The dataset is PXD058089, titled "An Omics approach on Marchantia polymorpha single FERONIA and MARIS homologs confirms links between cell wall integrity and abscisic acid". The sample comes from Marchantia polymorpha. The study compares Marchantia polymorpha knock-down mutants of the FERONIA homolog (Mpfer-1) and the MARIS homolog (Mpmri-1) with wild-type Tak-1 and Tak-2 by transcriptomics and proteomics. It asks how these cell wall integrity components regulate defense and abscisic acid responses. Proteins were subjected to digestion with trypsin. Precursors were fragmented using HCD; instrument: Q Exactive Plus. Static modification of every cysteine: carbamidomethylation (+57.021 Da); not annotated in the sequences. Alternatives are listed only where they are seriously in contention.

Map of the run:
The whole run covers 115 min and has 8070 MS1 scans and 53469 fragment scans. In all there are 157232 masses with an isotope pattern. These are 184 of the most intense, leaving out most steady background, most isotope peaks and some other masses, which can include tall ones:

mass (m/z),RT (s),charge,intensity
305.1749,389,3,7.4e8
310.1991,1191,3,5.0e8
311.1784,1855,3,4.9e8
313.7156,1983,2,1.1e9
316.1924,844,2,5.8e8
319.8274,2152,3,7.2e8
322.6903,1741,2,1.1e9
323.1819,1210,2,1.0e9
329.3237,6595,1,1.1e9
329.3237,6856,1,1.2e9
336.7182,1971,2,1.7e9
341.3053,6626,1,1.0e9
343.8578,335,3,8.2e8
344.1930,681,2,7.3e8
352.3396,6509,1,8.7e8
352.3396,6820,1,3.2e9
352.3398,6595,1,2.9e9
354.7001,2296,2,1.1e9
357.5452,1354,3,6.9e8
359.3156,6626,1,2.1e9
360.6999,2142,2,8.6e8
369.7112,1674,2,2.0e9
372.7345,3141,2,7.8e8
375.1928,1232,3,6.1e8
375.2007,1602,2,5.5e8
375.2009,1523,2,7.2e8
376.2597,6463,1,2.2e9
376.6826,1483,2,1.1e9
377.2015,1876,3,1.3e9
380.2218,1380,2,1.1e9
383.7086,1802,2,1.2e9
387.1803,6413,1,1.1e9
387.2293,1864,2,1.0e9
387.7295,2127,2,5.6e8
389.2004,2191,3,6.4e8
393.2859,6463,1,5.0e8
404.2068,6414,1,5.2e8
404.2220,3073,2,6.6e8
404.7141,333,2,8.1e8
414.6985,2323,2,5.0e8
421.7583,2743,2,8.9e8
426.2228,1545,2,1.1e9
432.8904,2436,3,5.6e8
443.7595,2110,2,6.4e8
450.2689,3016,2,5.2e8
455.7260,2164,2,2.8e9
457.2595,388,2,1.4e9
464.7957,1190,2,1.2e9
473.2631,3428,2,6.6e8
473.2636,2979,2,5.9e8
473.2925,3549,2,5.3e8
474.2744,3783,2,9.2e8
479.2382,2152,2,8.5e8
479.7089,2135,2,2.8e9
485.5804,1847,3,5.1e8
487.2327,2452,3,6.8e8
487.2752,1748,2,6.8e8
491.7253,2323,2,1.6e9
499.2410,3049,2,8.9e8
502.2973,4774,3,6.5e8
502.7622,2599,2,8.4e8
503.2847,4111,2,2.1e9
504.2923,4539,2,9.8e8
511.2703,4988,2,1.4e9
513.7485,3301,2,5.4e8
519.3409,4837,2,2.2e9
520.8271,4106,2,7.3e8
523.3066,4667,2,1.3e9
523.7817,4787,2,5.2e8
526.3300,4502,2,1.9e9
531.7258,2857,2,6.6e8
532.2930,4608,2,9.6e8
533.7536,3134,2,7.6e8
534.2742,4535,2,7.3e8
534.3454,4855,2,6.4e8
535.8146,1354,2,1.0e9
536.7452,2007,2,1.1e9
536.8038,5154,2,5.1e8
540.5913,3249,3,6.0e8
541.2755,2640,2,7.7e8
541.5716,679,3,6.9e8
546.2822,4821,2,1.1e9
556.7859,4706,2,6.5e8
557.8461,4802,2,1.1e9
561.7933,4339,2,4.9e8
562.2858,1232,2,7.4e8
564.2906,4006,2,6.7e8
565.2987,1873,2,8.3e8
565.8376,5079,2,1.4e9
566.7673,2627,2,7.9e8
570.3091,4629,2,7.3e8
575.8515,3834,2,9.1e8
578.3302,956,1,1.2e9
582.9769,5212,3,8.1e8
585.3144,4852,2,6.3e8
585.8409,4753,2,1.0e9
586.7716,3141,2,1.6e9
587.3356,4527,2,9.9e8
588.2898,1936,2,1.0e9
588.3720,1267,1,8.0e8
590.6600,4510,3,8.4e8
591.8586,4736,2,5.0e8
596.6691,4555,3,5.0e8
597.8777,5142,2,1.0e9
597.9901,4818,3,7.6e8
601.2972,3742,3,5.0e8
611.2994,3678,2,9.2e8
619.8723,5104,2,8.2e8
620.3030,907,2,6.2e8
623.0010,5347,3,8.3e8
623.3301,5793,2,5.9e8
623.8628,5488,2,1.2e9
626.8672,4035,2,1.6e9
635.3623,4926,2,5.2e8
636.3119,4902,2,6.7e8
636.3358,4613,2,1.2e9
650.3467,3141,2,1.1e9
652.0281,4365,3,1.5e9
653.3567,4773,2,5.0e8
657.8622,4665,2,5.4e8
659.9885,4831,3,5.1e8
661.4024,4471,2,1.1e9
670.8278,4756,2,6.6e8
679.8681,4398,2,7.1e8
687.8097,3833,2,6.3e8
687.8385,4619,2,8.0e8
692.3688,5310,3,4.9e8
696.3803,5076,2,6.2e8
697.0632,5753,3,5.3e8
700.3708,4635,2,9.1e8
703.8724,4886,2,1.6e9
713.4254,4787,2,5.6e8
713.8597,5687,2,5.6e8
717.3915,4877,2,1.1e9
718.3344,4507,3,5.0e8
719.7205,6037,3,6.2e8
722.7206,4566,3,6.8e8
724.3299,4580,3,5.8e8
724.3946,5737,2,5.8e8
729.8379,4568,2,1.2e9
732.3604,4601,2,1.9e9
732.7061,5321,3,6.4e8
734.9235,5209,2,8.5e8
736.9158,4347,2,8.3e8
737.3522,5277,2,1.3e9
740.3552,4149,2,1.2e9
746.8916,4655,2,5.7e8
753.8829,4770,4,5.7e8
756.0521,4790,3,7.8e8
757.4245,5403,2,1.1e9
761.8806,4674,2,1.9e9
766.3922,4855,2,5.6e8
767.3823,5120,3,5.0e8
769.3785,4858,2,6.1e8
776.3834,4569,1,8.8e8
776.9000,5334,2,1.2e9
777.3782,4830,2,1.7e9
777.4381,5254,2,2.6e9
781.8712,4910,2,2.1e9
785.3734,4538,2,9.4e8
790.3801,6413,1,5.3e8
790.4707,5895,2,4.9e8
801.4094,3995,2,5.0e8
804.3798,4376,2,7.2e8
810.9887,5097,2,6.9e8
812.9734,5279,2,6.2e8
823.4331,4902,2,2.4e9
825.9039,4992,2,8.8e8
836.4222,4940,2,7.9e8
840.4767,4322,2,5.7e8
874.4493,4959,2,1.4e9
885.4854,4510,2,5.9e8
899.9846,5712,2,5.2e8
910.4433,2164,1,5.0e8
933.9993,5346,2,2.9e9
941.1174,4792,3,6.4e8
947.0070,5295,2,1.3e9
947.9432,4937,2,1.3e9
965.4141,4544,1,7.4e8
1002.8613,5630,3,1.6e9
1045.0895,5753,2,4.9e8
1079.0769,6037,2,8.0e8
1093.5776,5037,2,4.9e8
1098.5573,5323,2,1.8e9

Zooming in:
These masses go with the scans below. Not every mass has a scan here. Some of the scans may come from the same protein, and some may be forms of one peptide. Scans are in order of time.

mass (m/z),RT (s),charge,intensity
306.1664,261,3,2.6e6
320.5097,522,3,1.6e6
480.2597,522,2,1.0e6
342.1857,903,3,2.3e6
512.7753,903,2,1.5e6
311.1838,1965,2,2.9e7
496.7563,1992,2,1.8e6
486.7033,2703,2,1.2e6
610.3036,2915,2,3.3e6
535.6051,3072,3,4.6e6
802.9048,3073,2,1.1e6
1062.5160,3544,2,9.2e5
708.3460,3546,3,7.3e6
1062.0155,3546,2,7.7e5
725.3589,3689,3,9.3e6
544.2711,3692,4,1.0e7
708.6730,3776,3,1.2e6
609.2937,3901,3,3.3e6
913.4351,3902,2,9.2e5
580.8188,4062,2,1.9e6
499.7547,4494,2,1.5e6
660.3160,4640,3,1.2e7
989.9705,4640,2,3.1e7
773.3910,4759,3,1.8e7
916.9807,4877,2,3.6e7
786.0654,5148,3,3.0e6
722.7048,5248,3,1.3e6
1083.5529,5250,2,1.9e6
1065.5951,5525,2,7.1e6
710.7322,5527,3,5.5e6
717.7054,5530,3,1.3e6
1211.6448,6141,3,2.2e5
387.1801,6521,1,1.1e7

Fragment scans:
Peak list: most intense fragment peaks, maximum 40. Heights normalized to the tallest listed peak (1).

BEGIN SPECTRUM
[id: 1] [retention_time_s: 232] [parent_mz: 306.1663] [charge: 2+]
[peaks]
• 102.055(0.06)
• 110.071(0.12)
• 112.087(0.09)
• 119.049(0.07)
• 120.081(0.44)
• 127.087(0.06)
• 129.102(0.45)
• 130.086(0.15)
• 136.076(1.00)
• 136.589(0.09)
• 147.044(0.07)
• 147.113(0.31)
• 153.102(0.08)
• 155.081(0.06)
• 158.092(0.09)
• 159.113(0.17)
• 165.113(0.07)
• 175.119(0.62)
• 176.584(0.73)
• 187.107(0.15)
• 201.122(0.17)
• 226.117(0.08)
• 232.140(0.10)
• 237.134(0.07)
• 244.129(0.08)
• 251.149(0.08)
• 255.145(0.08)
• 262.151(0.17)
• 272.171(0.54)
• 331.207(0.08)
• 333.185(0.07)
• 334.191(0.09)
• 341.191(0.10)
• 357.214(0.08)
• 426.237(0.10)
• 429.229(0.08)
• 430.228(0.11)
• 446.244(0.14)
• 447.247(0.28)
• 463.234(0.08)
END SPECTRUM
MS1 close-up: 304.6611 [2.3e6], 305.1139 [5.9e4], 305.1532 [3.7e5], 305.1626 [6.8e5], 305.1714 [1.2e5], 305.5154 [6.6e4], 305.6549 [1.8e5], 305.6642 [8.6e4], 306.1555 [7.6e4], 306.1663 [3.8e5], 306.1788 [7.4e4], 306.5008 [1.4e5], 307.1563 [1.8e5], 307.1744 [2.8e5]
Peak assignments: nothing assigned
Candidate: no confident match

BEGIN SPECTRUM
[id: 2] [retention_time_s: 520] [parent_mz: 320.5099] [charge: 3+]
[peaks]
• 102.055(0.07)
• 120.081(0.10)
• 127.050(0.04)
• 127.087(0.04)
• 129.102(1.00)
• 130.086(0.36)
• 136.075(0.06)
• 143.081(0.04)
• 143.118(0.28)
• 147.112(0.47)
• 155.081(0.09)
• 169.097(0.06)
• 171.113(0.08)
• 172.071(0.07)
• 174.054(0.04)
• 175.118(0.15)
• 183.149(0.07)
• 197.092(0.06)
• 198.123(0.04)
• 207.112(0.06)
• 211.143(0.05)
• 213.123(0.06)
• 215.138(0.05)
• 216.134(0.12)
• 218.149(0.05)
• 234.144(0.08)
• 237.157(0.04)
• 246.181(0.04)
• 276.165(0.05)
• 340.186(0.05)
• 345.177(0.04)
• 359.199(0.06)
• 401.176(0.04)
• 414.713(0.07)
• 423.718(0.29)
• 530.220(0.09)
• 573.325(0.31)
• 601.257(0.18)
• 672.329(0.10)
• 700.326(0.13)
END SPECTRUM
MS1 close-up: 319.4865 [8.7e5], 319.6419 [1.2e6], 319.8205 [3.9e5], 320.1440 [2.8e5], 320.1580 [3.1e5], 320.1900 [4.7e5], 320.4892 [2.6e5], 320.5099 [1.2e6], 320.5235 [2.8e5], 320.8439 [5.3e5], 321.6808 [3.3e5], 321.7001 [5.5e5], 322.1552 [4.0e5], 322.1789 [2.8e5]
Peak assignments: y1 (147.112) | y2 (246.181) | y6++ (359.199) | y7++ (423.718) | y1-H2O (129.102) | y1-NH3 (130.086) | y7-H2O++ (414.713) | a2 (215.138) | internal ERD (401.176) | internal ERDE (530.220) | E immonium (102.055)
Candidate: LERDEAVK
Posterior probability: 0.99
Protein: Uncharacterized protein (AXG93_2189s1310, A0A176WQV7)

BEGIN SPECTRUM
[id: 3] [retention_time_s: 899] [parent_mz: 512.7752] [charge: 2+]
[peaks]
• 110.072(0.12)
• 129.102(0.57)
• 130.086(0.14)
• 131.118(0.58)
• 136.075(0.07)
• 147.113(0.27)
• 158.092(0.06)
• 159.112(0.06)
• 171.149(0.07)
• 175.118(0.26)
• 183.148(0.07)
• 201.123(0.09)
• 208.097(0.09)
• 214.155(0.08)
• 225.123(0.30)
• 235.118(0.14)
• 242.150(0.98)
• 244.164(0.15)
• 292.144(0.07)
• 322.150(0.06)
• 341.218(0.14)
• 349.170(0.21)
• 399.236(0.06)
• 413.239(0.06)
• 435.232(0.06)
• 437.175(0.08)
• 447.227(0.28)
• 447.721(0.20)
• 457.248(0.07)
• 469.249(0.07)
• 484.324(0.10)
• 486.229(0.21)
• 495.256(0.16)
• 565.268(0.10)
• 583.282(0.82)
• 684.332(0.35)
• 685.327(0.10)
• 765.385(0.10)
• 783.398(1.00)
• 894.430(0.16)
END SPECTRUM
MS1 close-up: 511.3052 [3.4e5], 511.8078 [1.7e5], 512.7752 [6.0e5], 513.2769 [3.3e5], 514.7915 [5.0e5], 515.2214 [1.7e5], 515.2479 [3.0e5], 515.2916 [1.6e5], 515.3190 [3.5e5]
Peak assignments: y1 (147.113) | y3 (349.170) | y4 (486.229) | y5 (583.282) | y5++ (292.144) | y6 (684.332) | y7 (783.398) | b2 (242.150) | b3 (341.218) | y1-H2O (129.102) | y1-NH3 (130.086) | y5-H2O (565.268) | y7-H2O (765.385) | y8-NH3 (894.430) | y8-H2O++ (447.227) | y8-NH3++ (447.721) | b2-NH3 (225.123) | a2 (214.155) | internal VT (201.123) | internal PH (235.118) | internal PHS (322.150) | internal VTPH (435.232) | internal PHSD (437.175) | H immonium (110.072)
Candidate: LQVTPHSDK
Posterior probability: 0.99
Protein: Protein kinase domain-containing protein (AXG93_1629s1070, A0A176WDN2)

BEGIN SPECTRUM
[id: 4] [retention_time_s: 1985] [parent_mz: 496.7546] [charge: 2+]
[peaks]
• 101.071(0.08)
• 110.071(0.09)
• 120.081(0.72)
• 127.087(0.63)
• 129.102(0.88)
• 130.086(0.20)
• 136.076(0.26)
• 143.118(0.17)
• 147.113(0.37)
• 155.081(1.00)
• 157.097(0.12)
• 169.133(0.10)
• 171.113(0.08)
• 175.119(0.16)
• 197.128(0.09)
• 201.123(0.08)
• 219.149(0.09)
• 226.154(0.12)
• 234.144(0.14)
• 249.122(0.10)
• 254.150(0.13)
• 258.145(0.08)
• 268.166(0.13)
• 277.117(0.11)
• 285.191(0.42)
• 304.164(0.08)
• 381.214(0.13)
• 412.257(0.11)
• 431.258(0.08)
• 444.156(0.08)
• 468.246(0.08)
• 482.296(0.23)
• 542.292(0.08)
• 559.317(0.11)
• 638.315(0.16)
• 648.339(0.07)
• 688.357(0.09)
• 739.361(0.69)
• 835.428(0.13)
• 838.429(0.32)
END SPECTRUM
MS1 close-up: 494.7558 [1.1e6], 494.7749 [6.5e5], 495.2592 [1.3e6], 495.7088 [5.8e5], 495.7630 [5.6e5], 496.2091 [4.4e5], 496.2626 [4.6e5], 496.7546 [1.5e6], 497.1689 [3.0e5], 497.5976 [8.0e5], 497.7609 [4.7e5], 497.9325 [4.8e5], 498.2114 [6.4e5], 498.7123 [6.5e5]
Peak assignments: y1 (147.113) | y2 (234.144) | y3 (381.214) | y5 (638.315) | y6 (739.361) | y7 (838.429) | y8++ (468.246) | b2 (155.081) | b3 (254.150) | y1-H2O (129.102) | y1-NH3 (130.086) | a2 (127.087) | a3 (226.154) | internal PV-CO (169.133) | internal PV (197.128) | internal VT (201.123) | Q immonium (101.071) | F immonium (120.081)
Candidate: GPVTEQFSK
Posterior probability: 0.99
Protein: Protein kinase domain-containing protein (AXG93_1629s1070, A0A176WDN2)
Probable co-eluting peptide: GVFEQGVQK, charge 2, m/z 496.26; its peaks: b2 (157.097) | b3 (304.164) | y4 (431.258) | y5 (559.317) | y6 (688.357) | y7 (835.428)

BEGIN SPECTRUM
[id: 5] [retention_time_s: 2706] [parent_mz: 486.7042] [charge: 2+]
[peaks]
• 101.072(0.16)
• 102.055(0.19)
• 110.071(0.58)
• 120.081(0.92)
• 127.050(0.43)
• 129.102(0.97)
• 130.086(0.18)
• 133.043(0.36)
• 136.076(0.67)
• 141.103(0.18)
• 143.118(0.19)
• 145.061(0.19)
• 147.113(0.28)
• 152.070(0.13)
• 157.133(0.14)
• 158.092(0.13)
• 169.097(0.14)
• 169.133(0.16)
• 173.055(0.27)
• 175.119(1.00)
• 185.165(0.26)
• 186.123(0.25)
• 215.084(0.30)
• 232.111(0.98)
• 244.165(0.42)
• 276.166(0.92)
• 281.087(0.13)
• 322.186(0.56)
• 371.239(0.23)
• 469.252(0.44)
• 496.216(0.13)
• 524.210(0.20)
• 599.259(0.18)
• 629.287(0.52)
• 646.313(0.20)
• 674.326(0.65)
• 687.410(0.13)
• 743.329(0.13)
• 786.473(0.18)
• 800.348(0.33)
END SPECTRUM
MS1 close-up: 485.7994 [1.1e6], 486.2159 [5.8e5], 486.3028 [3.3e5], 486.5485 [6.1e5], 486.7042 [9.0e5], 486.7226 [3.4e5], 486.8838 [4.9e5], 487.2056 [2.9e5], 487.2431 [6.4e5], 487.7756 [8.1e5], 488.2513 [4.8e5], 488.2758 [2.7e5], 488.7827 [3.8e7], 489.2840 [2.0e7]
Peak assignments: y1 (175.119) | y2 (322.186) | y3 (469.252) | y4 (629.287) | y5 (743.329) | y6 (800.348) | b2 (173.055) | y1-NH3 (158.092) | a2 (145.061) | F immonium (120.081) | C(cam) immonium (133.043)
Candidate: GDGNCFFR
Posterior probability: 0.99
Protein: ubiquitinyl hydrolase 1 (Mp_1g03600, A0AAF6AL58)

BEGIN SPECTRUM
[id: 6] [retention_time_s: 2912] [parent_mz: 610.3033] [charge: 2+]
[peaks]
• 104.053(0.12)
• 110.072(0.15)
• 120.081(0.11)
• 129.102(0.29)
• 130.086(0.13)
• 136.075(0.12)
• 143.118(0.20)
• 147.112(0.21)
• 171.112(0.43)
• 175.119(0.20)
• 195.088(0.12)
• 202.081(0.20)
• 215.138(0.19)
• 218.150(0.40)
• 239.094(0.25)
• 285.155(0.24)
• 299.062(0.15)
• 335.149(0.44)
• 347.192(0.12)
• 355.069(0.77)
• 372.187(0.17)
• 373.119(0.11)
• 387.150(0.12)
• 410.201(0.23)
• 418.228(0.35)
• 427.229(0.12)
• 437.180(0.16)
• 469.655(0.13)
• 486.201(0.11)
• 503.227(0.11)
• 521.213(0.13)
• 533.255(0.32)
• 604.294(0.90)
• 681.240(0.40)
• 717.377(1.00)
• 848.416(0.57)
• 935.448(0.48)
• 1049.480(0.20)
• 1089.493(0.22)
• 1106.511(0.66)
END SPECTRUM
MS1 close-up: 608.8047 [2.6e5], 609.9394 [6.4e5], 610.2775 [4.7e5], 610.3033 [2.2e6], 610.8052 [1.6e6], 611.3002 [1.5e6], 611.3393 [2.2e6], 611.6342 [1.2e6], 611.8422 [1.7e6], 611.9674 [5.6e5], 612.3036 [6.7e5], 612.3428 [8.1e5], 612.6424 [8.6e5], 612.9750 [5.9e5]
Peak assignments: y1 (147.112) | y2 (218.150) | y3 (347.192) | y4 (418.228) | y5 (533.255) | y6 (604.294) | y7 (717.377) | y8 (848.416) | y9 (935.448) | y11 (1106.511) | b2 (171.112) | b3 (285.155) | b4 (372.187) | b5 (503.227) | y1-H2O (129.102) | y1-NH3 (130.086) | y11-NH3 (1089.493) | b5-NH3 (486.201) | a2 (143.118) | internal NS (202.081) | internal ADAE (387.150) | M immonium (104.053)
Candidate: IGNSMIADAEAK
Posterior probability: 0.99
Protein: Cysteine synthase (AXG93_4510s1100, A0A176WGR1)

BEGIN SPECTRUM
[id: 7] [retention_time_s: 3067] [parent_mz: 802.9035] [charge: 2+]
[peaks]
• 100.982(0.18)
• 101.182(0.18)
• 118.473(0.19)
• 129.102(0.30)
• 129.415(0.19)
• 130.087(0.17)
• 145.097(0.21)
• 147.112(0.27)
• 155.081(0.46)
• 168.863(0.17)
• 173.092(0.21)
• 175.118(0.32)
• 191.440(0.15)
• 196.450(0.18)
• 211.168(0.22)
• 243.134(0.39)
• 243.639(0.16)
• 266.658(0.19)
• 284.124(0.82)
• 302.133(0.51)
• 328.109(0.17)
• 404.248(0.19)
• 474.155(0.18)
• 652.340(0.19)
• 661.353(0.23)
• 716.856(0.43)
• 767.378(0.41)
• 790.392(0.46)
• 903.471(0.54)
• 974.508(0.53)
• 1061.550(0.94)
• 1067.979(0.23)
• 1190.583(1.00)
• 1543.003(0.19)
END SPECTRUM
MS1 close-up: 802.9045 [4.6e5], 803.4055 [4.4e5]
Peak assignments: y1 (147.112) | y3 (404.248) | y5 (661.353) | y6 (790.392) | y7 (903.471) | y8 (974.508) | y9 (1061.550) | y10 (1190.583) | y11++ (652.340) | y12++ (716.856) | y13++ (767.378) | b2 (173.092) | b3 (302.133) | y1-H2O (129.102) | y1-NH3 (130.087) | b2-H2O (155.081) | b3-H2O (284.124) | a2 (145.097) | internal EL (243.134)
Candidate: ATELESALEQEKEK
Posterior probability: 0.99
Protein: Uncharacterized protein (AXG93_2189s1310, A0A176WQV7)

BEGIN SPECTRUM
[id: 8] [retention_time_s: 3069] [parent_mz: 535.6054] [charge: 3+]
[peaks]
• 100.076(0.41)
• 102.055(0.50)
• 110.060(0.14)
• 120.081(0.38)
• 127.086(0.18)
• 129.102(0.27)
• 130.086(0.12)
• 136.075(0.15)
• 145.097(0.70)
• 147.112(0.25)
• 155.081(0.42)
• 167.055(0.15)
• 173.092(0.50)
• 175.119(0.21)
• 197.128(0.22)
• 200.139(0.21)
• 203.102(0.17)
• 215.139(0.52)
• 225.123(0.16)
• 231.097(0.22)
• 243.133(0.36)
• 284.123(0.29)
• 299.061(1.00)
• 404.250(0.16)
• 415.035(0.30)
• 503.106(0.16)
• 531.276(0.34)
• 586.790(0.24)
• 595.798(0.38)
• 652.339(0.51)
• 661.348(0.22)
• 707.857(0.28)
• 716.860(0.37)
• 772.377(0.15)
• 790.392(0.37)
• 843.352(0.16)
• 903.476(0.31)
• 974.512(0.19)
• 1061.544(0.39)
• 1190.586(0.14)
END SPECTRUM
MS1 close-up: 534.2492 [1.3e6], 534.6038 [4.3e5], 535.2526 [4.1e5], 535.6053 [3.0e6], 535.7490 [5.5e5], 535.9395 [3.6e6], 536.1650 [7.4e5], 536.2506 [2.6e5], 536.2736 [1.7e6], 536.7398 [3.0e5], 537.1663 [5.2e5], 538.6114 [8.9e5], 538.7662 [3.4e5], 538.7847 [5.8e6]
The same neutral mass as scan 7, in a different charge state and at about the same time. Shared peaks include scan 7's y5, y6, y7, y8, y9, y10, y11++ and y12++.
Peak assignments: y1 (147.112) | y3 (404.250) | y5 (661.348) | y6 (790.392) | y7 (903.476) | y8 (974.512) | y9 (1061.544) | y9++ (531.276) | y10 (1190.586) | y10++ (595.798) | y11++ (652.339) | y12++ (716.860) | b2 (173.092) | y1-H2O (129.102) | y1-NH3 (130.086) | y6-H2O (772.377) | y10-H2O++ (586.790) | y12-H2O++ (707.857) | b2-H2O (155.081) | b3-H2O (284.123) | a2 (145.097) | internal TE-CO (203.102) | internal EL-CO (215.139) | internal EL-H2O (225.123) | internal TE (231.097) | internal EL (243.133) | E immonium (102.055)
Candidate: ATELESALEQEKEK
Posterior probability: 0.99
Protein: Uncharacterized protein (AXG93_2189s1310, A0A176WQV7)

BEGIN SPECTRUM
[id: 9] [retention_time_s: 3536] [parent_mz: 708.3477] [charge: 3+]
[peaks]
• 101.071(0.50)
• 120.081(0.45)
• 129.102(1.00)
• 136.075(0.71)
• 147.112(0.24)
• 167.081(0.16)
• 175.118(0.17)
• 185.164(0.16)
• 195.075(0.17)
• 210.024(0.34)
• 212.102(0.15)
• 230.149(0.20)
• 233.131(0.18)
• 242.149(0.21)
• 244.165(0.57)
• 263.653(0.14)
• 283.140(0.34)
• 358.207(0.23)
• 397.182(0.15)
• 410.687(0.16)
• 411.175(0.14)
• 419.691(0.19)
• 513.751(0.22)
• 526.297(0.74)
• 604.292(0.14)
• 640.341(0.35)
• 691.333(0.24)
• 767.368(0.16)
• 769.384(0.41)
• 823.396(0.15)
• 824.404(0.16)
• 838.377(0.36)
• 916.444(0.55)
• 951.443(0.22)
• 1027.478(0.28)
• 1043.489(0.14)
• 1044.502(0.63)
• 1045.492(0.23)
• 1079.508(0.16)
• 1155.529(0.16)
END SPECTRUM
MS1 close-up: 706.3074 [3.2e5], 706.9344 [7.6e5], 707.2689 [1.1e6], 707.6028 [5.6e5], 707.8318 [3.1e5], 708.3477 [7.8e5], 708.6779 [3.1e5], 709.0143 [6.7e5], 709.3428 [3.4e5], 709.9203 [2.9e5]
Peak assignments: y1 (147.112) | y2 (244.165) | y3 (358.207) | y5 (526.297) | y5++ (263.653) | y6 (640.341) | y7 (769.384) | y8 (916.444) | y9 (1044.502) | b2 (230.149) | b6 (691.333) | b7 (838.377) | b7++ (419.691) | b8 (951.443) | b9 (1079.508) | b10++ (604.292) | y1-H2O (129.102) | y9-NH3 (1027.478) | y9-H2O++ (513.751) | y10-NH3 (1155.529) | b7-H2O++ (410.687) | b7-NH3++ (411.175) | internal PN (212.102) | internal LQ (242.149) | internal NPA (283.140) | internal NPAN (397.182) | Q immonium (101.071) | F immonium (120.081) | Y immonium (136.075)
Candidate: KTPNSYM[Oxidation]LQQFENPANPK
Posterior probability: 0.99
Protein: Cysteine synthase (AXG93_4510s1100, A0A176WGR1)

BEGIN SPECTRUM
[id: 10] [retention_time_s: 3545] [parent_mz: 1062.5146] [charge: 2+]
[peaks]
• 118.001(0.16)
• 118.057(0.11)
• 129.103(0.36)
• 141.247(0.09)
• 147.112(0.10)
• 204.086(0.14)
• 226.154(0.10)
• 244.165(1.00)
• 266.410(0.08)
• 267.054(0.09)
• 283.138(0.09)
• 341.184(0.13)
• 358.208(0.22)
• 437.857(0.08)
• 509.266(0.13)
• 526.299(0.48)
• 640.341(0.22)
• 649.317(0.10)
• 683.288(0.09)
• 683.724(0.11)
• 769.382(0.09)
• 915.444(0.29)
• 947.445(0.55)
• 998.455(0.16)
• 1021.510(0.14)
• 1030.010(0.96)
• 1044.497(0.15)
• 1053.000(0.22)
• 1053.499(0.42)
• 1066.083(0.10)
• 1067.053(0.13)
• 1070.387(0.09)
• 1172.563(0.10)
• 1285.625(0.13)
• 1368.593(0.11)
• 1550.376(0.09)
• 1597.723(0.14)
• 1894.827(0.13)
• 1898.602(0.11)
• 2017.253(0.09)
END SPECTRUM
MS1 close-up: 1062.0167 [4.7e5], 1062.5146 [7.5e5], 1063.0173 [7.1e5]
Peak assignments: y1 (147.112) | y2 (244.165) | y3 (358.208) | y5 (526.299) | y6 (640.341) | y7 (769.382) | y9 (1044.497) | y10 (1172.563) | y16++ (947.445) | b13 (1597.723) | y1-H2O (129.103) | y2-H2O (226.154) | y3-NH3 (341.184) | y5-NH3 (509.266) | y16-CH4SO++ (915.444) | prec-CH4SO++ (1030.010) | prec-H2O++ (1053.000) | prec-NH3++ (1053.499) | internal NPA (283.138)
Candidate: KTPNSYM[Oxidation]LQQFENPANPK at M+1
Posterior probability: 0.99
Protein: Cysteine synthase (AXG93_4510s1100, A0A176WGR1)

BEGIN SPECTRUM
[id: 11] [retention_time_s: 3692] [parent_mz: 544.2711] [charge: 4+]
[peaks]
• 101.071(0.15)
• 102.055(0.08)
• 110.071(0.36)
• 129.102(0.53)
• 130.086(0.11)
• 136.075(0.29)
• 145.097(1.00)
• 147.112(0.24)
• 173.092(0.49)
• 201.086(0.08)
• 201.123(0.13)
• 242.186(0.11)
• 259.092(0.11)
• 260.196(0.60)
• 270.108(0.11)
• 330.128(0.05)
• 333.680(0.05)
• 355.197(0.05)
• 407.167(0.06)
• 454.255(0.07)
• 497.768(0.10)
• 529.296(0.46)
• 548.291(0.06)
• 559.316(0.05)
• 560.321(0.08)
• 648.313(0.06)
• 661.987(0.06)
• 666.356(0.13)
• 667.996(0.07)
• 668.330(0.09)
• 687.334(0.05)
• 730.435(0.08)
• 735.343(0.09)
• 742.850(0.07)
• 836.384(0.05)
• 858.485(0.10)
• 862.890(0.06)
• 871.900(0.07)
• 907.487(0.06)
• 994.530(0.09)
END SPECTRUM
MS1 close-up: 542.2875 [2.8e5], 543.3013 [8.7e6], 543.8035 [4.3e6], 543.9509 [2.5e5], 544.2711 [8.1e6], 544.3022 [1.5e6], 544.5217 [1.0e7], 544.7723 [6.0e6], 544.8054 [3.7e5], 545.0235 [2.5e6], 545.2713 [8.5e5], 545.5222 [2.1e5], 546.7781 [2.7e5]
Peak assignments: y1 (147.112) | y2 (260.196) | y5 (529.296) | y6 (666.356) | y6++ (333.680) | y9 (907.487) | y9++ (454.255) | y10 (994.530) | y10++ (497.768) | y11++ (548.291) | y13++ (687.334) | y18+++ (667.996) | b2 (173.092) | y1-H2O (129.102) | y1-NH3 (130.086) | y2-H2O (242.186) | y14-H2O++ (742.850) | a2 (145.097) | internal AE (201.086) | internal EE (259.092) | internal PGD (270.108) | internal AEE (330.128) | internal HPGD (407.167) | E immonium (102.055) | H immonium (110.071) | Y immonium (136.075) | y18+++ iso1 (668.330)
Candidate: TAEELKEDYTSGALHPGDLK
Posterior probability: 0.99
Protein: tyrosine--tRNA ligase (AXG93_146s1450, A0A176W7M9)

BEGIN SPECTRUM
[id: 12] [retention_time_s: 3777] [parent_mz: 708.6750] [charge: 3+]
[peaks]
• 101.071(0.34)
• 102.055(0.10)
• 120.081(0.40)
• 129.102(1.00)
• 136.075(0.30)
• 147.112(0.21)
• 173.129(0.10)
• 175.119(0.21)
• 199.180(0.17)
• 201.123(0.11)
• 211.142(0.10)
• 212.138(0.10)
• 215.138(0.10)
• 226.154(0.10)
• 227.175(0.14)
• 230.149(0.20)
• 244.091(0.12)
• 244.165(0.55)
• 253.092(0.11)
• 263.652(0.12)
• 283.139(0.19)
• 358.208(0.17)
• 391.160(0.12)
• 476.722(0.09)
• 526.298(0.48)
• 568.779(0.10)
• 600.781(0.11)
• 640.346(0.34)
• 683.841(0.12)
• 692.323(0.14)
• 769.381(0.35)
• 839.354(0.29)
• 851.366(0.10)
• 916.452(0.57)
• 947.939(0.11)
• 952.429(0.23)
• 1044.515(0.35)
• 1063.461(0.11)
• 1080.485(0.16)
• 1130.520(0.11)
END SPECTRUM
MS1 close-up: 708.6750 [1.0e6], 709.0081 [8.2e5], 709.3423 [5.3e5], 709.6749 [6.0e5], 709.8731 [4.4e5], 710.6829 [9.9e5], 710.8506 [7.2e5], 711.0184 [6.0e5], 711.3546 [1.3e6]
Relative to scan 9, this peptide measures about 0.98 Da heavier. Recurring here: that scan's y2, y3, y5, y5++, y6, y7, y8 and y9. Moved by the same mass: that scan's b6 to 692.323, b7 to 839.354, b8 to 952.429.
Peak assignments: y1 (147.112) | y2 (244.165) | y3 (358.208) | y5 (526.298) | y5++ (263.652) | y6 (640.346) | y7 (769.381) | y8 (916.452) | y9 (1044.515) | y16++ (947.939) | b2 (230.149) | b6 (692.323) | b7 (839.354) | b8 (952.429) | b8++ (476.722) | y1-H2O (129.102) | y2-H2O (226.154) | b2-H2O (212.138) | b9-NH3 (1063.461) | internal EN (244.091) | internal NPA (283.139) | internal FEN (391.160) | Q immonium (101.071) | E immonium (102.055) | F immonium (120.081) | Y immonium (136.075)
Candidate: KTPN[Deamidated]SYM[Oxidation]LQQFENPANPK
Posterior probability: 0.95
Protein: Cysteine synthase (AXG93_4510s1100, A0A176WGR1)

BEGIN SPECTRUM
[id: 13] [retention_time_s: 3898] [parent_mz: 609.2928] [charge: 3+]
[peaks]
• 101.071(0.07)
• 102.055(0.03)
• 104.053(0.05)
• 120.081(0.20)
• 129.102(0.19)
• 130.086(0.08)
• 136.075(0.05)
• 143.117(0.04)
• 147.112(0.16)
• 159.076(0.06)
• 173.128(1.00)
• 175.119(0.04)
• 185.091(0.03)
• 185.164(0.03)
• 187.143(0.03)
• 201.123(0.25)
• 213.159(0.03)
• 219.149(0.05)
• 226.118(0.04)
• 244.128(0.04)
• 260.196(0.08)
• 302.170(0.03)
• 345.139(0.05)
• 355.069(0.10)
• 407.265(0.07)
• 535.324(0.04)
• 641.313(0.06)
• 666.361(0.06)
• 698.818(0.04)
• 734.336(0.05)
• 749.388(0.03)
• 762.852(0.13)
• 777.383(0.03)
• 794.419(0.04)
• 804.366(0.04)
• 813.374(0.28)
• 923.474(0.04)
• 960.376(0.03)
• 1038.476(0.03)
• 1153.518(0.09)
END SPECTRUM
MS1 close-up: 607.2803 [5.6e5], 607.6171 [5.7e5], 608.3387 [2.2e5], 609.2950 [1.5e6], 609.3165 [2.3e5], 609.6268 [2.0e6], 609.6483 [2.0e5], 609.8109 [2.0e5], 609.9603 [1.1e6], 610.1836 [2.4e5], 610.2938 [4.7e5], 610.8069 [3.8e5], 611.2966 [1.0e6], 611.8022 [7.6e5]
Peak assignments: y1 (147.112) | y2 (260.196) | y3 (407.265) | y4 (535.324) | y5 (666.361) | y6 (794.419) | y7 (923.474) | y8 (1038.476) | y9 (1153.518) | y10++ (641.313) | y11++ (698.818) | y12++ (734.336) | y13++ (762.852) | y14++ (813.374) | b2 (201.123) | b3 (302.170) | y1-H2O (129.102) | y1-NH3 (130.086) | y6-NH3 (777.383) | y14-H2O++ (804.366) | a2 (173.128) | internal TG (159.076) | internal DK (244.128) | internal TGAD (345.139) | Q immonium (101.071) | E immonium (102.055) | M immonium (104.053) | F immonium (120.081)
Candidate: SLTGADKDDEQMQFLK
Posterior probability: 0.99
Protein: Protein kinase domain-containing protein (AXG93_1629s1070, A0A176WDN2)

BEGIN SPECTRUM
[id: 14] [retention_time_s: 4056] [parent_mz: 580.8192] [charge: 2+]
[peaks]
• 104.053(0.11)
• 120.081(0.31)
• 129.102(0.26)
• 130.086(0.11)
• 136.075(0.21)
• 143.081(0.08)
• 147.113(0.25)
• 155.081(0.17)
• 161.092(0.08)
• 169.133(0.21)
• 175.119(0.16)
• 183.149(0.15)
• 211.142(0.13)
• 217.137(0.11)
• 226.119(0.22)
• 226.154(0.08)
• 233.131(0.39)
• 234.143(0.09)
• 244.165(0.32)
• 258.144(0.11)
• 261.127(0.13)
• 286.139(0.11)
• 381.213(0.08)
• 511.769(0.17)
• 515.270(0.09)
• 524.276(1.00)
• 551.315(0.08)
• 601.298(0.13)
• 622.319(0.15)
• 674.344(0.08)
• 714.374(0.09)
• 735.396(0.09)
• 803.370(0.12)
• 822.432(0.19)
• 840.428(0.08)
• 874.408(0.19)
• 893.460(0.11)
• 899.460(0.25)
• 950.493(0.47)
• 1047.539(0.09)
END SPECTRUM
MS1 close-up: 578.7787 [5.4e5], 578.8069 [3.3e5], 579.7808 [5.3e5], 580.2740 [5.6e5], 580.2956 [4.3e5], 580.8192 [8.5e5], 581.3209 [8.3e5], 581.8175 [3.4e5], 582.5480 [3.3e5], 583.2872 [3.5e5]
Peak assignments: y1 (147.113) | y2 (244.165) | y6 (622.319) | y7 (735.396) | y8 (822.432) | y9 (893.460) | y10 (950.493) | y11 (1047.539) | y11++ (524.276) | b2 (211.142) | y1-H2O (129.102) | y1-NH3 (130.086) | y2-H2O (226.154) | y11-H2O++ (515.270) | b10-H2O (899.460) | a2 (183.149) | internal PG (155.081) | internal PGA (226.119) | internal LSG (258.144) | F immonium (120.081)
Candidate: LPGASLSGSFPK
Posterior probability: 0.99
Protein: Protein kinase domain-containing protein (AXG93_1629s1070, A0A176WDN2)

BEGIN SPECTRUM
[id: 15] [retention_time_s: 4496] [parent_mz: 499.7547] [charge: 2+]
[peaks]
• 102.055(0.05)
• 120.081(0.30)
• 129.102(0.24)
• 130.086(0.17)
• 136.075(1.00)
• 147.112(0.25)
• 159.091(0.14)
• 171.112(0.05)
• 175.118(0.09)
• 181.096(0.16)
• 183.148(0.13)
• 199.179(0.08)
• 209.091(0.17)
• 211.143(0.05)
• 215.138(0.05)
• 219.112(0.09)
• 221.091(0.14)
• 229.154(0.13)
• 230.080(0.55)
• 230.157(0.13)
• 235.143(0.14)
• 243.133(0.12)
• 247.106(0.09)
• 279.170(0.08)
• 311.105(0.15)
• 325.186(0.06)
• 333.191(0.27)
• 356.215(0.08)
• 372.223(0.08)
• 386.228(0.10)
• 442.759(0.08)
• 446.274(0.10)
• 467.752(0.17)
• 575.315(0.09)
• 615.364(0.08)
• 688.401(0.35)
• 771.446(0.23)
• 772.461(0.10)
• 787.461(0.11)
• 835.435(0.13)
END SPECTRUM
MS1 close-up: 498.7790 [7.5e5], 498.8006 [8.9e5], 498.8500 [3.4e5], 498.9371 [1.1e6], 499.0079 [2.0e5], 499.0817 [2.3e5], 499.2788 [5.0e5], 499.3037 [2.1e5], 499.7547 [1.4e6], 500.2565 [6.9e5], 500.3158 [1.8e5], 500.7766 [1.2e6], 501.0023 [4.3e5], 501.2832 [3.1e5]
Peak assignments: y1 (147.112) | y2 (333.191) | y3 (446.274) | y4 (575.315) | y5 (688.401) | y6 (835.435) | b2 (311.105) | y1-H2O (129.102) | y1-NH3 (130.086) | b2-CH4SO (247.106) | prec-CH4SO++ (467.752) | internal IE-CO (215.138) | internal IE (243.133) | internal IEI (356.215) | E immonium (102.055) | Y immonium (136.075) | W immonium (159.091)
Candidate: YM[Oxidation]IEIWK
Posterior probability: 0.99
Protein: tyrosine--tRNA ligase (AXG93_146s1450, A0A176W7M9)

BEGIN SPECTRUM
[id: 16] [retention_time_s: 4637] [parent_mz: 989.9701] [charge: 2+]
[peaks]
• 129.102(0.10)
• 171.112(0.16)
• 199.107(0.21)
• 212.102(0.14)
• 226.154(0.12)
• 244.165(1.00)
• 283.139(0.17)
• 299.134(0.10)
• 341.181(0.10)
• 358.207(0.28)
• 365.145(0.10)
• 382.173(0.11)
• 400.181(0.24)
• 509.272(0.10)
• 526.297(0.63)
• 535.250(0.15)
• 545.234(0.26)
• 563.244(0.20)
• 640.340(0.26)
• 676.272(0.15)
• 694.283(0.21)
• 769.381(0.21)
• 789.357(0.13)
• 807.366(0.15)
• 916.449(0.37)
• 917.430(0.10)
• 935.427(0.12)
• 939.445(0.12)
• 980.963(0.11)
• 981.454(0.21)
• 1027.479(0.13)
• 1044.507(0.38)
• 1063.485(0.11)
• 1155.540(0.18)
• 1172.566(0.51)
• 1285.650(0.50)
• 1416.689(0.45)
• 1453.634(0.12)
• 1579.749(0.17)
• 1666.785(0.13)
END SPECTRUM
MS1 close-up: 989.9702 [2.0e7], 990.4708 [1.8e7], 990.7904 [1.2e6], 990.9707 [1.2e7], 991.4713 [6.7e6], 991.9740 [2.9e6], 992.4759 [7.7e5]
Relative to scan 9, this peptide measures about 144.10 Da lighter. Shared peaks include that scan's y2, y3, y5, y6, y7, y8 and y9. Moved by the same mass: scan 9's b7 to 694.283 (b6 here), b9 to 935.427 (b8 here).
Peak assignments: y2 (244.165) | y3 (358.207) | y5 (526.297) | y6 (640.340) | y7 (769.381) | y8 (916.449) | y9 (1044.507) | y10 (1172.566) | y11 (1285.650) | y12 (1416.689) | y13 (1579.749) | y14 (1666.785) | y16++ (939.445) | b2 (199.107) | b4 (400.181) | b5 (563.244) | b6 (694.283) | b7 (807.366) | b8 (935.427) | b9 (1063.485) | b12 (1453.634) | y1-H2O (129.102) | y2-H2O (226.154) | y3-NH3 (341.181) | y5-NH3 (509.272) | y9-NH3 (1027.479) | y10-NH3 (1155.540) | b4-H2O (382.173) | b5-H2O (545.234) | b6-H2O (676.272) | b7-H2O (789.357) | a2 (171.112) | a5 (535.250) | prec-H2O++ (980.963) | prec-NH3++ (981.454) | internal PN (212.102) | internal NPA (283.139) | internal PNS (299.134) | internal NSY (365.145)
Candidate: TPNSYMLQQFENPANPK
Posterior probability: 0.99
Protein: Cysteine synthase (AXG93_4510s1100, A0A176WGR1)

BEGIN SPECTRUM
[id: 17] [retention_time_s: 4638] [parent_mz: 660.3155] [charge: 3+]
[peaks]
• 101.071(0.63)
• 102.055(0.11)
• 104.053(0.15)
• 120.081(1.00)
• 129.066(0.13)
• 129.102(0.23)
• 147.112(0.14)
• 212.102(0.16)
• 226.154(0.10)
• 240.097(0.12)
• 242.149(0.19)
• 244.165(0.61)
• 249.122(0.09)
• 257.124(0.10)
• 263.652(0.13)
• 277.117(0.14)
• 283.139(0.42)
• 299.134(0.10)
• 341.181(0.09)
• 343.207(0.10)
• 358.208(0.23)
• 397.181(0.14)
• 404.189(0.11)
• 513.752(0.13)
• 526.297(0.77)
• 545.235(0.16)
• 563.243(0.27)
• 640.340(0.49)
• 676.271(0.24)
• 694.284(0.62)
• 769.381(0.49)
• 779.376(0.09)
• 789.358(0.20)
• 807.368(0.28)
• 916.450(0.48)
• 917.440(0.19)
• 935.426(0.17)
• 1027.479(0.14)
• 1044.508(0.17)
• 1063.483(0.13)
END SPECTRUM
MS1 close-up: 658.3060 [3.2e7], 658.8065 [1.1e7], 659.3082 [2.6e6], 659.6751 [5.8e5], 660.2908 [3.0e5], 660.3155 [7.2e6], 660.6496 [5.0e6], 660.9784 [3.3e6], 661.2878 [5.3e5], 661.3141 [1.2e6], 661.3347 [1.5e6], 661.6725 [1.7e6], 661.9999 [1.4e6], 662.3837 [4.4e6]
The same neutral mass as scan 16, in a different charge state and at about the same time. The peaks in common include that scan's b9, y2, y3, y5, y6, y7, y8 and y9.
Peak assignments: y1 (147.112) | y2 (244.165) | y3 (358.208) | y5 (526.297) | y5++ (263.652) | y6 (640.340) | y7 (769.381) | y8 (916.450) | y9 (1044.508) | b5 (563.243) | b6 (694.284) | b7 (807.368) | b8 (935.426) | b9 (1063.483) | y1-H2O (129.102) | y2-H2O (226.154) | y3-NH3 (341.181) | y9-NH3 (1027.479) | y9-H2O++ (513.752) | b5-H2O (545.235) | b6-H2O (676.271) | b7-H2O (789.358) | a7 (779.376) | internal PN (212.102) | internal LQ (242.149) | internal FE-CO (249.122) | internal QQ (257.124) | internal FE (277.117) | internal NPA (283.139) | internal PNS (299.134) | internal NPAN (397.181) | internal QQF (404.189) | Q immonium (101.071) | E immonium (102.055) | M immonium (104.053) | F immonium (120.081)
Candidate: TPNSYMLQQFENPANPK
Posterior probability: 0.99
Protein: Cysteine synthase (AXG93_4510s1100, A0A176WGR1)

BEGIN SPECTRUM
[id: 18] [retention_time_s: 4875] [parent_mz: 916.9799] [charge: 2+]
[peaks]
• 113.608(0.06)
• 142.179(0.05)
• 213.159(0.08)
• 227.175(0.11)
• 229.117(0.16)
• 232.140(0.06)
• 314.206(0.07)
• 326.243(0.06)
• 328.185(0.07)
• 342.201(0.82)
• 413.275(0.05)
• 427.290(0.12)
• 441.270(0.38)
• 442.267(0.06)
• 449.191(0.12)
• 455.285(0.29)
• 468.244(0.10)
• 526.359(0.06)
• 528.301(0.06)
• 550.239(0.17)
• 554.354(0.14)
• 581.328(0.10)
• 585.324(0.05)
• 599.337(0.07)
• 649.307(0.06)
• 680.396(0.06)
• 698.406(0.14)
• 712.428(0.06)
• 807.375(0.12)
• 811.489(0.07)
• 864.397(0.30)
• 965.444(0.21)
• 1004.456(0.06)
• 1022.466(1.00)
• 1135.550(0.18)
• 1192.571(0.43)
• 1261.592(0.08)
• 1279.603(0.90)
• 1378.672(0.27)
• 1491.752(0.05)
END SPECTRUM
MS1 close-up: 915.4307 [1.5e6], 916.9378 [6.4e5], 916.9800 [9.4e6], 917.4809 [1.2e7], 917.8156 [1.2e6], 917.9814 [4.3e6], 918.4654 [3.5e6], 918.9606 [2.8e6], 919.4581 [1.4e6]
Peak assignments: y2 (232.140) | y4 (449.191) | y5 (550.239) | y6 (649.307) | y8 (807.375) | y9 (864.397) | y10 (965.444) | y11 (1022.466) | y12 (1135.550) | y13 (1192.571) | y14 (1279.603) | y15 (1378.672) | y16 (1491.752) | b2 (229.117) | b3 (342.201) | b4 (455.285) | b5 (554.354) | b7 (698.406) | b8 (811.489) | y11-H2O (1004.456) | y14-H2O (1261.592) | b7-H2O (680.396) | a3 (314.206) | a4 (427.290) | a5 (526.359) | internal LV (213.159) | internal IL (227.175) | internal ILV (326.243) | internal ILVS (413.275) | internal DILV (441.270)
Candidate: IDILVSGIGTGGTVTGCGR
Posterior probability: 0.99
Protein: Cysteine synthase (AXG93_4510s1100, A0A176WGR1)

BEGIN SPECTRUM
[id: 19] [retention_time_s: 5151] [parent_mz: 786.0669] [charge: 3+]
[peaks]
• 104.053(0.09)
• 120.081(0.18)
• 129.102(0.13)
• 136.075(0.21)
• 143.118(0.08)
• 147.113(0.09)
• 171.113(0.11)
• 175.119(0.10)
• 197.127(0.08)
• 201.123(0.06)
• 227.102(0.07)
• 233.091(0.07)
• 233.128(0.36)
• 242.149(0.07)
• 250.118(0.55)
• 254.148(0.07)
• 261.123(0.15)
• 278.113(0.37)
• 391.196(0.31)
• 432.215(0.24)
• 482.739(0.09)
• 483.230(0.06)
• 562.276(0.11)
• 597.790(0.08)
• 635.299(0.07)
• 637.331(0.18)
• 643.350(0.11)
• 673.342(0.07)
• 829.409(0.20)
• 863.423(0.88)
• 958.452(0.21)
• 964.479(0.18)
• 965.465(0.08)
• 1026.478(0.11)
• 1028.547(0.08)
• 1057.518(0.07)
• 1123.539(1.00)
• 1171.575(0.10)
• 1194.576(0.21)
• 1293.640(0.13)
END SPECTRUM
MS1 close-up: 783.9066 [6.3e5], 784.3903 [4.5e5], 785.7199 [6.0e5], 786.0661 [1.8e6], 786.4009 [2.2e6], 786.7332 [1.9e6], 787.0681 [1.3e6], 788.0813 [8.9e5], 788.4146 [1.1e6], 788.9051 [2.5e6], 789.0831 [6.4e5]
Peak assignments: y1 (147.113) | y6 (637.331) | y8 (863.423) | y8++ (432.215) | y9 (1026.478) | y10 (1123.539) | y10++ (562.276) | y11 (1194.576) | y11++ (597.790) | y12 (1293.640) | b2 (278.113) | b3 (391.196) | b9 (964.479) | y1-H2O (129.102) | a2 (250.118) | internal VA-CO (143.118) | internal VA (171.113) | internal IS (201.123) | internal PE (227.102) | internal PY-CO (233.128) | internal LQ (242.149) | internal PY (261.123) | F immonium (120.081) | Y immonium (136.075)
Candidate: NYISSTLQGVVAPYPEGQASFK
Posterior probability: 0.90
Protein: Aladin seven-bladed propeller domain-containing protein (Mp_5g23340, A0AAF6BLF9)

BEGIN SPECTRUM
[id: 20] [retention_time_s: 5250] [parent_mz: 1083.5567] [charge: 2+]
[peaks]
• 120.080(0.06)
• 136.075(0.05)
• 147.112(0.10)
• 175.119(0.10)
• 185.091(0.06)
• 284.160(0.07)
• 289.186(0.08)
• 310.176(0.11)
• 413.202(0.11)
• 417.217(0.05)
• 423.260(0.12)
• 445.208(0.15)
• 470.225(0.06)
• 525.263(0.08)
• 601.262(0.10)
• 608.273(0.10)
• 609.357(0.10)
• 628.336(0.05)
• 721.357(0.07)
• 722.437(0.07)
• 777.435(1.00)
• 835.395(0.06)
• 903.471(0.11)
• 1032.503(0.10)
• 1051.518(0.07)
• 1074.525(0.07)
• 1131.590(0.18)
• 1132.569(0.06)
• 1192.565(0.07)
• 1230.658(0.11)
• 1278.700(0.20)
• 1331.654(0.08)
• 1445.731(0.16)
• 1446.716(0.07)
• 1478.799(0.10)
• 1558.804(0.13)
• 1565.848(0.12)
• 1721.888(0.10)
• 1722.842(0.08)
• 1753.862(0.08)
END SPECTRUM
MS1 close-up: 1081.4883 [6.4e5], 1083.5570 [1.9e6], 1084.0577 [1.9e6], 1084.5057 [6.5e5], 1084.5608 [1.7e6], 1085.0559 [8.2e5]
Peak assignments: y1 (147.112) | y3 (289.186) | y9 (903.471) | y10 (1032.503) | y11 (1131.590) | y12 (1230.658) | y14 (1445.731) | y15 (1558.804) | y16 (1721.888) | b4 (445.208) | b5 (608.273) | b6 (721.357) | b7 (835.395) | a4 (417.217) | prec-H2O++ (1074.525) | Y immonium (136.075)
Candidate: TPM[Oxidation]VYLNTVVEGCVANIAAK
Posterior probability: 0.90
Protein: Cysteine synthase (AXG93_4510s1100, A0A176WGR1)
Probable co-eluting peptide: SPVEGMSSITNNQVLSVIYK, charge 2, m/z 1083.56; its peaks: b2 (185.091) | b3 (284.160) | y2 (310.176) | b4 (413.202) | y3 (423.260) | b5 (470.225) | b6 (601.262) | y5 (609.357) | y6 (722.437) | y11 (1278.700) | y14 (1565.848)

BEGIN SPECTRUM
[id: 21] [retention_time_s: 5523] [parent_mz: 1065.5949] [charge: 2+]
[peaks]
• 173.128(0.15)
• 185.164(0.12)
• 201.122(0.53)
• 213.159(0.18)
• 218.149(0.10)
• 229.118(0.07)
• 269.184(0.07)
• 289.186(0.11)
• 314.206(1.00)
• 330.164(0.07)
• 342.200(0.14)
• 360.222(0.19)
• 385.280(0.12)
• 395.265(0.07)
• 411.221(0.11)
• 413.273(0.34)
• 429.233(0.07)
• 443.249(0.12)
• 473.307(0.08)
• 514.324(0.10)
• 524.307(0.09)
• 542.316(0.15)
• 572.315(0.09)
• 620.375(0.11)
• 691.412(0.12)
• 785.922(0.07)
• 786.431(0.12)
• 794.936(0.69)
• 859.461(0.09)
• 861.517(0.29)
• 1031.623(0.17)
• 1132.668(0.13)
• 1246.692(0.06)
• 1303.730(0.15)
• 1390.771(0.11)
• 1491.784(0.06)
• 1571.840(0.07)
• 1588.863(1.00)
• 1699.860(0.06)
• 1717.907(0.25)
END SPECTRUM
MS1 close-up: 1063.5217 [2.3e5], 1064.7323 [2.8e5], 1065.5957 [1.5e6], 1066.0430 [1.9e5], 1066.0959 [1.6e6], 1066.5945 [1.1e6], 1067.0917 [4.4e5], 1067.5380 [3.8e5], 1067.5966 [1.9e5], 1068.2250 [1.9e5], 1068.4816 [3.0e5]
Peak assignments: y2 (218.149) | y3 (289.186) | y4 (360.222) | y5 (473.307) | y6 (620.375) | y7 (691.412) | y9 (861.517) | y11 (1031.623) | y12 (1132.668) | y14 (1303.730) | y15 (1390.771) | y17 (1588.863) | y17++ (794.936) | y18 (1717.907) | y18++ (859.461) | b2 (201.122) | b3 (314.206) | b4 (413.273) | b5 (542.316) | y17-NH3 (1571.840) | b4-H2O (395.265) | b5-H2O (524.307) | a2 (173.128) | a4 (385.280) | a5 (514.324) | internal LV-CO (185.164) | internal LV (213.159) | internal VE (229.118) | internal LVE (342.200)
Candidate: SILVEPTSGNTGIGLAFIAAAK
Posterior probability: 0.99
Protein: Cysteine synthase (AXG93_4510s1100, A0A176WGR1)

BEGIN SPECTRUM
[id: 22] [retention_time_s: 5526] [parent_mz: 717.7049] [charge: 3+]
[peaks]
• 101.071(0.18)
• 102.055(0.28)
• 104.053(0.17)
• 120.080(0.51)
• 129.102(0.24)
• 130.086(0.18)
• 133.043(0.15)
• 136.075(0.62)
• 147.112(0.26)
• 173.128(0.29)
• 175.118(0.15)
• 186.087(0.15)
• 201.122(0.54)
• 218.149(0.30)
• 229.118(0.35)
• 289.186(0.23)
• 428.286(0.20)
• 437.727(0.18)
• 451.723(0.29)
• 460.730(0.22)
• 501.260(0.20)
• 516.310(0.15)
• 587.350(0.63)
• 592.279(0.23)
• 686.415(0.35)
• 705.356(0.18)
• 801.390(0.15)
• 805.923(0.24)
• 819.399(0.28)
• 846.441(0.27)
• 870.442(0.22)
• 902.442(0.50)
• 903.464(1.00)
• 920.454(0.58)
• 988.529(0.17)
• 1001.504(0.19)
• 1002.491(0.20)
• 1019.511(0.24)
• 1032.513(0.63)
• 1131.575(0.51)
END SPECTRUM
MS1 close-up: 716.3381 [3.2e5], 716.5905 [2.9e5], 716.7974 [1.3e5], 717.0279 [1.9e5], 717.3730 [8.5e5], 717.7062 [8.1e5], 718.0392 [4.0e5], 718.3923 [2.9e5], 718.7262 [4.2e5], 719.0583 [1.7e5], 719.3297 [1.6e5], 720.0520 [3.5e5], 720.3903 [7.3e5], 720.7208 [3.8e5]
Peak assignments: y1 (147.112) | y2 (218.149) | y3 (289.186) | y5 (516.310) | y6 (587.350) | y7 (686.415) | y8 (846.441) | y9 (903.464) | y10 (1032.513) | y11 (1131.575) | b5 (592.279) | b6 (705.356) | b7 (819.399) | b8 (920.454) | b9 (1019.511) | y1-H2O (129.102) | y1-NH3 (130.086) | y2-NH3 (201.122) | b7-H2O (801.390) | b8-H2O (902.442) | b9-H2O (1001.504) | b9-NH3 (1002.491) | internal AN (186.087) | internal VE (229.118) | E immonium (102.055) | M immonium (104.053) | C(cam) immonium (133.043) | Y immonium (136.075)
Candidate: TPMVYLNTVVEGCVANIAAK at M+1
Posterior probability: 0.99
Protein: Cysteine synthase (AXG93_4510s1100, A0A176WGR1)

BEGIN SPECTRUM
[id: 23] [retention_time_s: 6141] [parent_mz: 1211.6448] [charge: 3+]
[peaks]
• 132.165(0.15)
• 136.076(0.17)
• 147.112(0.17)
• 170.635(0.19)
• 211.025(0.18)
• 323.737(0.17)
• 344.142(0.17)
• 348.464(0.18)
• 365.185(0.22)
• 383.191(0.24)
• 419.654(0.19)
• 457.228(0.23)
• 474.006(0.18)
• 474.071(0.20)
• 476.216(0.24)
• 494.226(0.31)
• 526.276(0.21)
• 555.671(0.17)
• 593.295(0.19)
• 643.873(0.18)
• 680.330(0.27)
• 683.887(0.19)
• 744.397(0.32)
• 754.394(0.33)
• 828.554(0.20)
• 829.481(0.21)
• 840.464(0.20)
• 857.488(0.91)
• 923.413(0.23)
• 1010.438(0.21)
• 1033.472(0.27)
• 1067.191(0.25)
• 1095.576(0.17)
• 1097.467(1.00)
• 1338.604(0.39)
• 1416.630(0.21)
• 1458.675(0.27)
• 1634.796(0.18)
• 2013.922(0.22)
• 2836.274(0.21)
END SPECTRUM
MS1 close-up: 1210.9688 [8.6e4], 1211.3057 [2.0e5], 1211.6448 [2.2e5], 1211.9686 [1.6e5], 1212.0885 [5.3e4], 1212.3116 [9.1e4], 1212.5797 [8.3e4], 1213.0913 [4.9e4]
Peak assignments: y1 (147.112) | y3 (365.185) | y4 (494.226) | y5 (593.295) | y6 (680.330) | y8 (923.413) | y9 (1010.438) | y10 (1097.467) | y12 (1338.604) | b8 (744.397) | b9 (857.488) | y4-H2O (476.216) | y10-CH4SO (1033.472) | b9-NH3 (840.464) | internal DVE (344.142) | internal LDVE (457.228)
Candidate: IQGIGAGFIPSILDVEILDEVIQISSNESVEM[Oxidation]AK at M+2
Posterior probability: 0.90
Protein: Cysteine synthase (AXG93_4510s1100, A0A176WGR1)

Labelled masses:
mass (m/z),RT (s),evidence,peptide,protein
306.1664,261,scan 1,unknown,-
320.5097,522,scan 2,LERDEAVK,Uncharacterized protein (A0A176WQV7)
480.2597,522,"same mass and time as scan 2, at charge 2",LERDEAVK,Uncharacterized protein (A0A176WQV7)
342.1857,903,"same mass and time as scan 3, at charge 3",LQVTPHSDK,Protein kinase domain-containing protein (A0A176WDN2)
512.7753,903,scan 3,LQVTPHSDK,Protein kinase domain-containing protein (A0A176WDN2)
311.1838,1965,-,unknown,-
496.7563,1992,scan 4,GPVTEQFSK,Protein kinase domain-containing protein (A0A176WDN2)
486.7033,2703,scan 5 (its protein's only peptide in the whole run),GDGNCFFR,ubiquitinyl hydrolase 1 (A0AAF6AL58) (rests on one peptide)
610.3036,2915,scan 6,IGNSMIADAEAK,Cysteine synthase (A0A176WGR1)
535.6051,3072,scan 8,ATELESALEQEKEK,Uncharacterized protein (A0A176WQV7)
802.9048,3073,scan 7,ATELESALEQEKEK,Uncharacterized protein (A0A176WQV7)
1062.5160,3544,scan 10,KTPNSYM[Oxidation]LQQFENPANPK at M+1,Cysteine synthase (A0A176WGR1)
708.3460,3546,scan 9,KTPNSYM[Oxidation]LQQFENPANPK,Cysteine synthase (A0A176WGR1)
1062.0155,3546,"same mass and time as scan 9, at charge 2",KTPNSYM[Oxidation]LQQFENPANPK,Cysteine synthase (A0A176WGR1)
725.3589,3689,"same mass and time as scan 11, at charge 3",TAEELKEDYTSGALHPGDLK,tyrosine--tRNA ligase (A0A176W7M9)
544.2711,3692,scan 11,TAEELKEDYTSGALHPGDLK,tyrosine--tRNA ligase (A0A176W7M9)
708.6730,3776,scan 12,KTPN[Deamidated]SYM[Oxidation]LQQFENPANPK,Cysteine synthase (A0A176WGR1)
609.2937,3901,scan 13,SLTGADKDDEQMQFLK,Protein kinase domain-containing protein (A0A176WDN2)
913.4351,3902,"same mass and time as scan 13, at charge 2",SLTGADKDDEQMQFLK,Protein kinase domain-containing protein (A0A176WDN2)
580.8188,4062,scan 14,LPGASLSGSFPK,Protein kinase domain-containing protein (A0A176WDN2)
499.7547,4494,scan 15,YM[Oxidation]IEIWK,tyrosine--tRNA ligase (A0A176W7M9)
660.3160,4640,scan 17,TPNSYMLQQFENPANPK,Cysteine synthase (A0A176WGR1)
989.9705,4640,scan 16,TPNSYMLQQFENPANPK,Cysteine synthase (A0A176WGR1)
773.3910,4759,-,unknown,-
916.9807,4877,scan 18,IDILVSGIGTGGTVTGCGR,Cysteine synthase (A0A176WGR1)
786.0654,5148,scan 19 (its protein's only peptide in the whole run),NYISSTLQGVVAPYPEGQASFK,Aladin seven-bladed propeller domain-containing protein (A0AAF6BLF9) (rests on one peptide)
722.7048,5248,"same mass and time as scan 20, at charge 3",TPM[Oxidation]VYLNTVVEGCVANIAAK,Cysteine synthase (A0A176WGR1)
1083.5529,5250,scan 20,TPM[Oxidation]VYLNTVVEGCVANIAAK,Cysteine synthase (A0A176WGR1)
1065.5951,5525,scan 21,SILVEPTSGNTGIGLAFIAAAK,Cysteine synthase (A0A176WGR1)
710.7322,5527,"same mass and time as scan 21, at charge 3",SILVEPTSGNTGIGLAFIAAAK,Cysteine synthase (A0A176WGR1)
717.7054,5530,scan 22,TPMVYLNTVVEGCVANIAAK at M+1,Cysteine synthase (A0A176WGR1)
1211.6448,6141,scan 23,IQGIGAGFIPSILDVEILDEVIQISSNESVEM[Oxidation]AK at M+2,Cysteine synthase (A0A176WGR1)
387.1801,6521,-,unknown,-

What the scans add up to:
- Scans 2, 7 and 8: 2 peptides of Uncharacterized protein (AXG93_2189s1310, A0A176WQV7). These scans cover residues 216-229 and 442-449 of its 542 residues.
- Scans 3, 4, 13 and 14: 4 peptides of Protein kinase domain-containing protein (AXG93_1629s1070, A0A176WDN2). These scans cover residues 234-245, 484-492, 545-553 and 718-733 of its 791 residues.
- Scans 6, 9, 10, 12, 16, 17, 18, 20, 21, 22 and 23: 7 peptides of Cysteine synthase (AXG93_4510s1100, A0A176WGR1). These scans cover residues 198-217, 231-242, 250-271, 320-337, 355-373 and 405-438 of its 504 residues.
- Scans 11 and 15: 2 peptides of tyrosine--tRNA ligase (AXG93_146s1450, A0A176W7M9). These scans cover residues 131-137 and 277-296 of its 347 residues.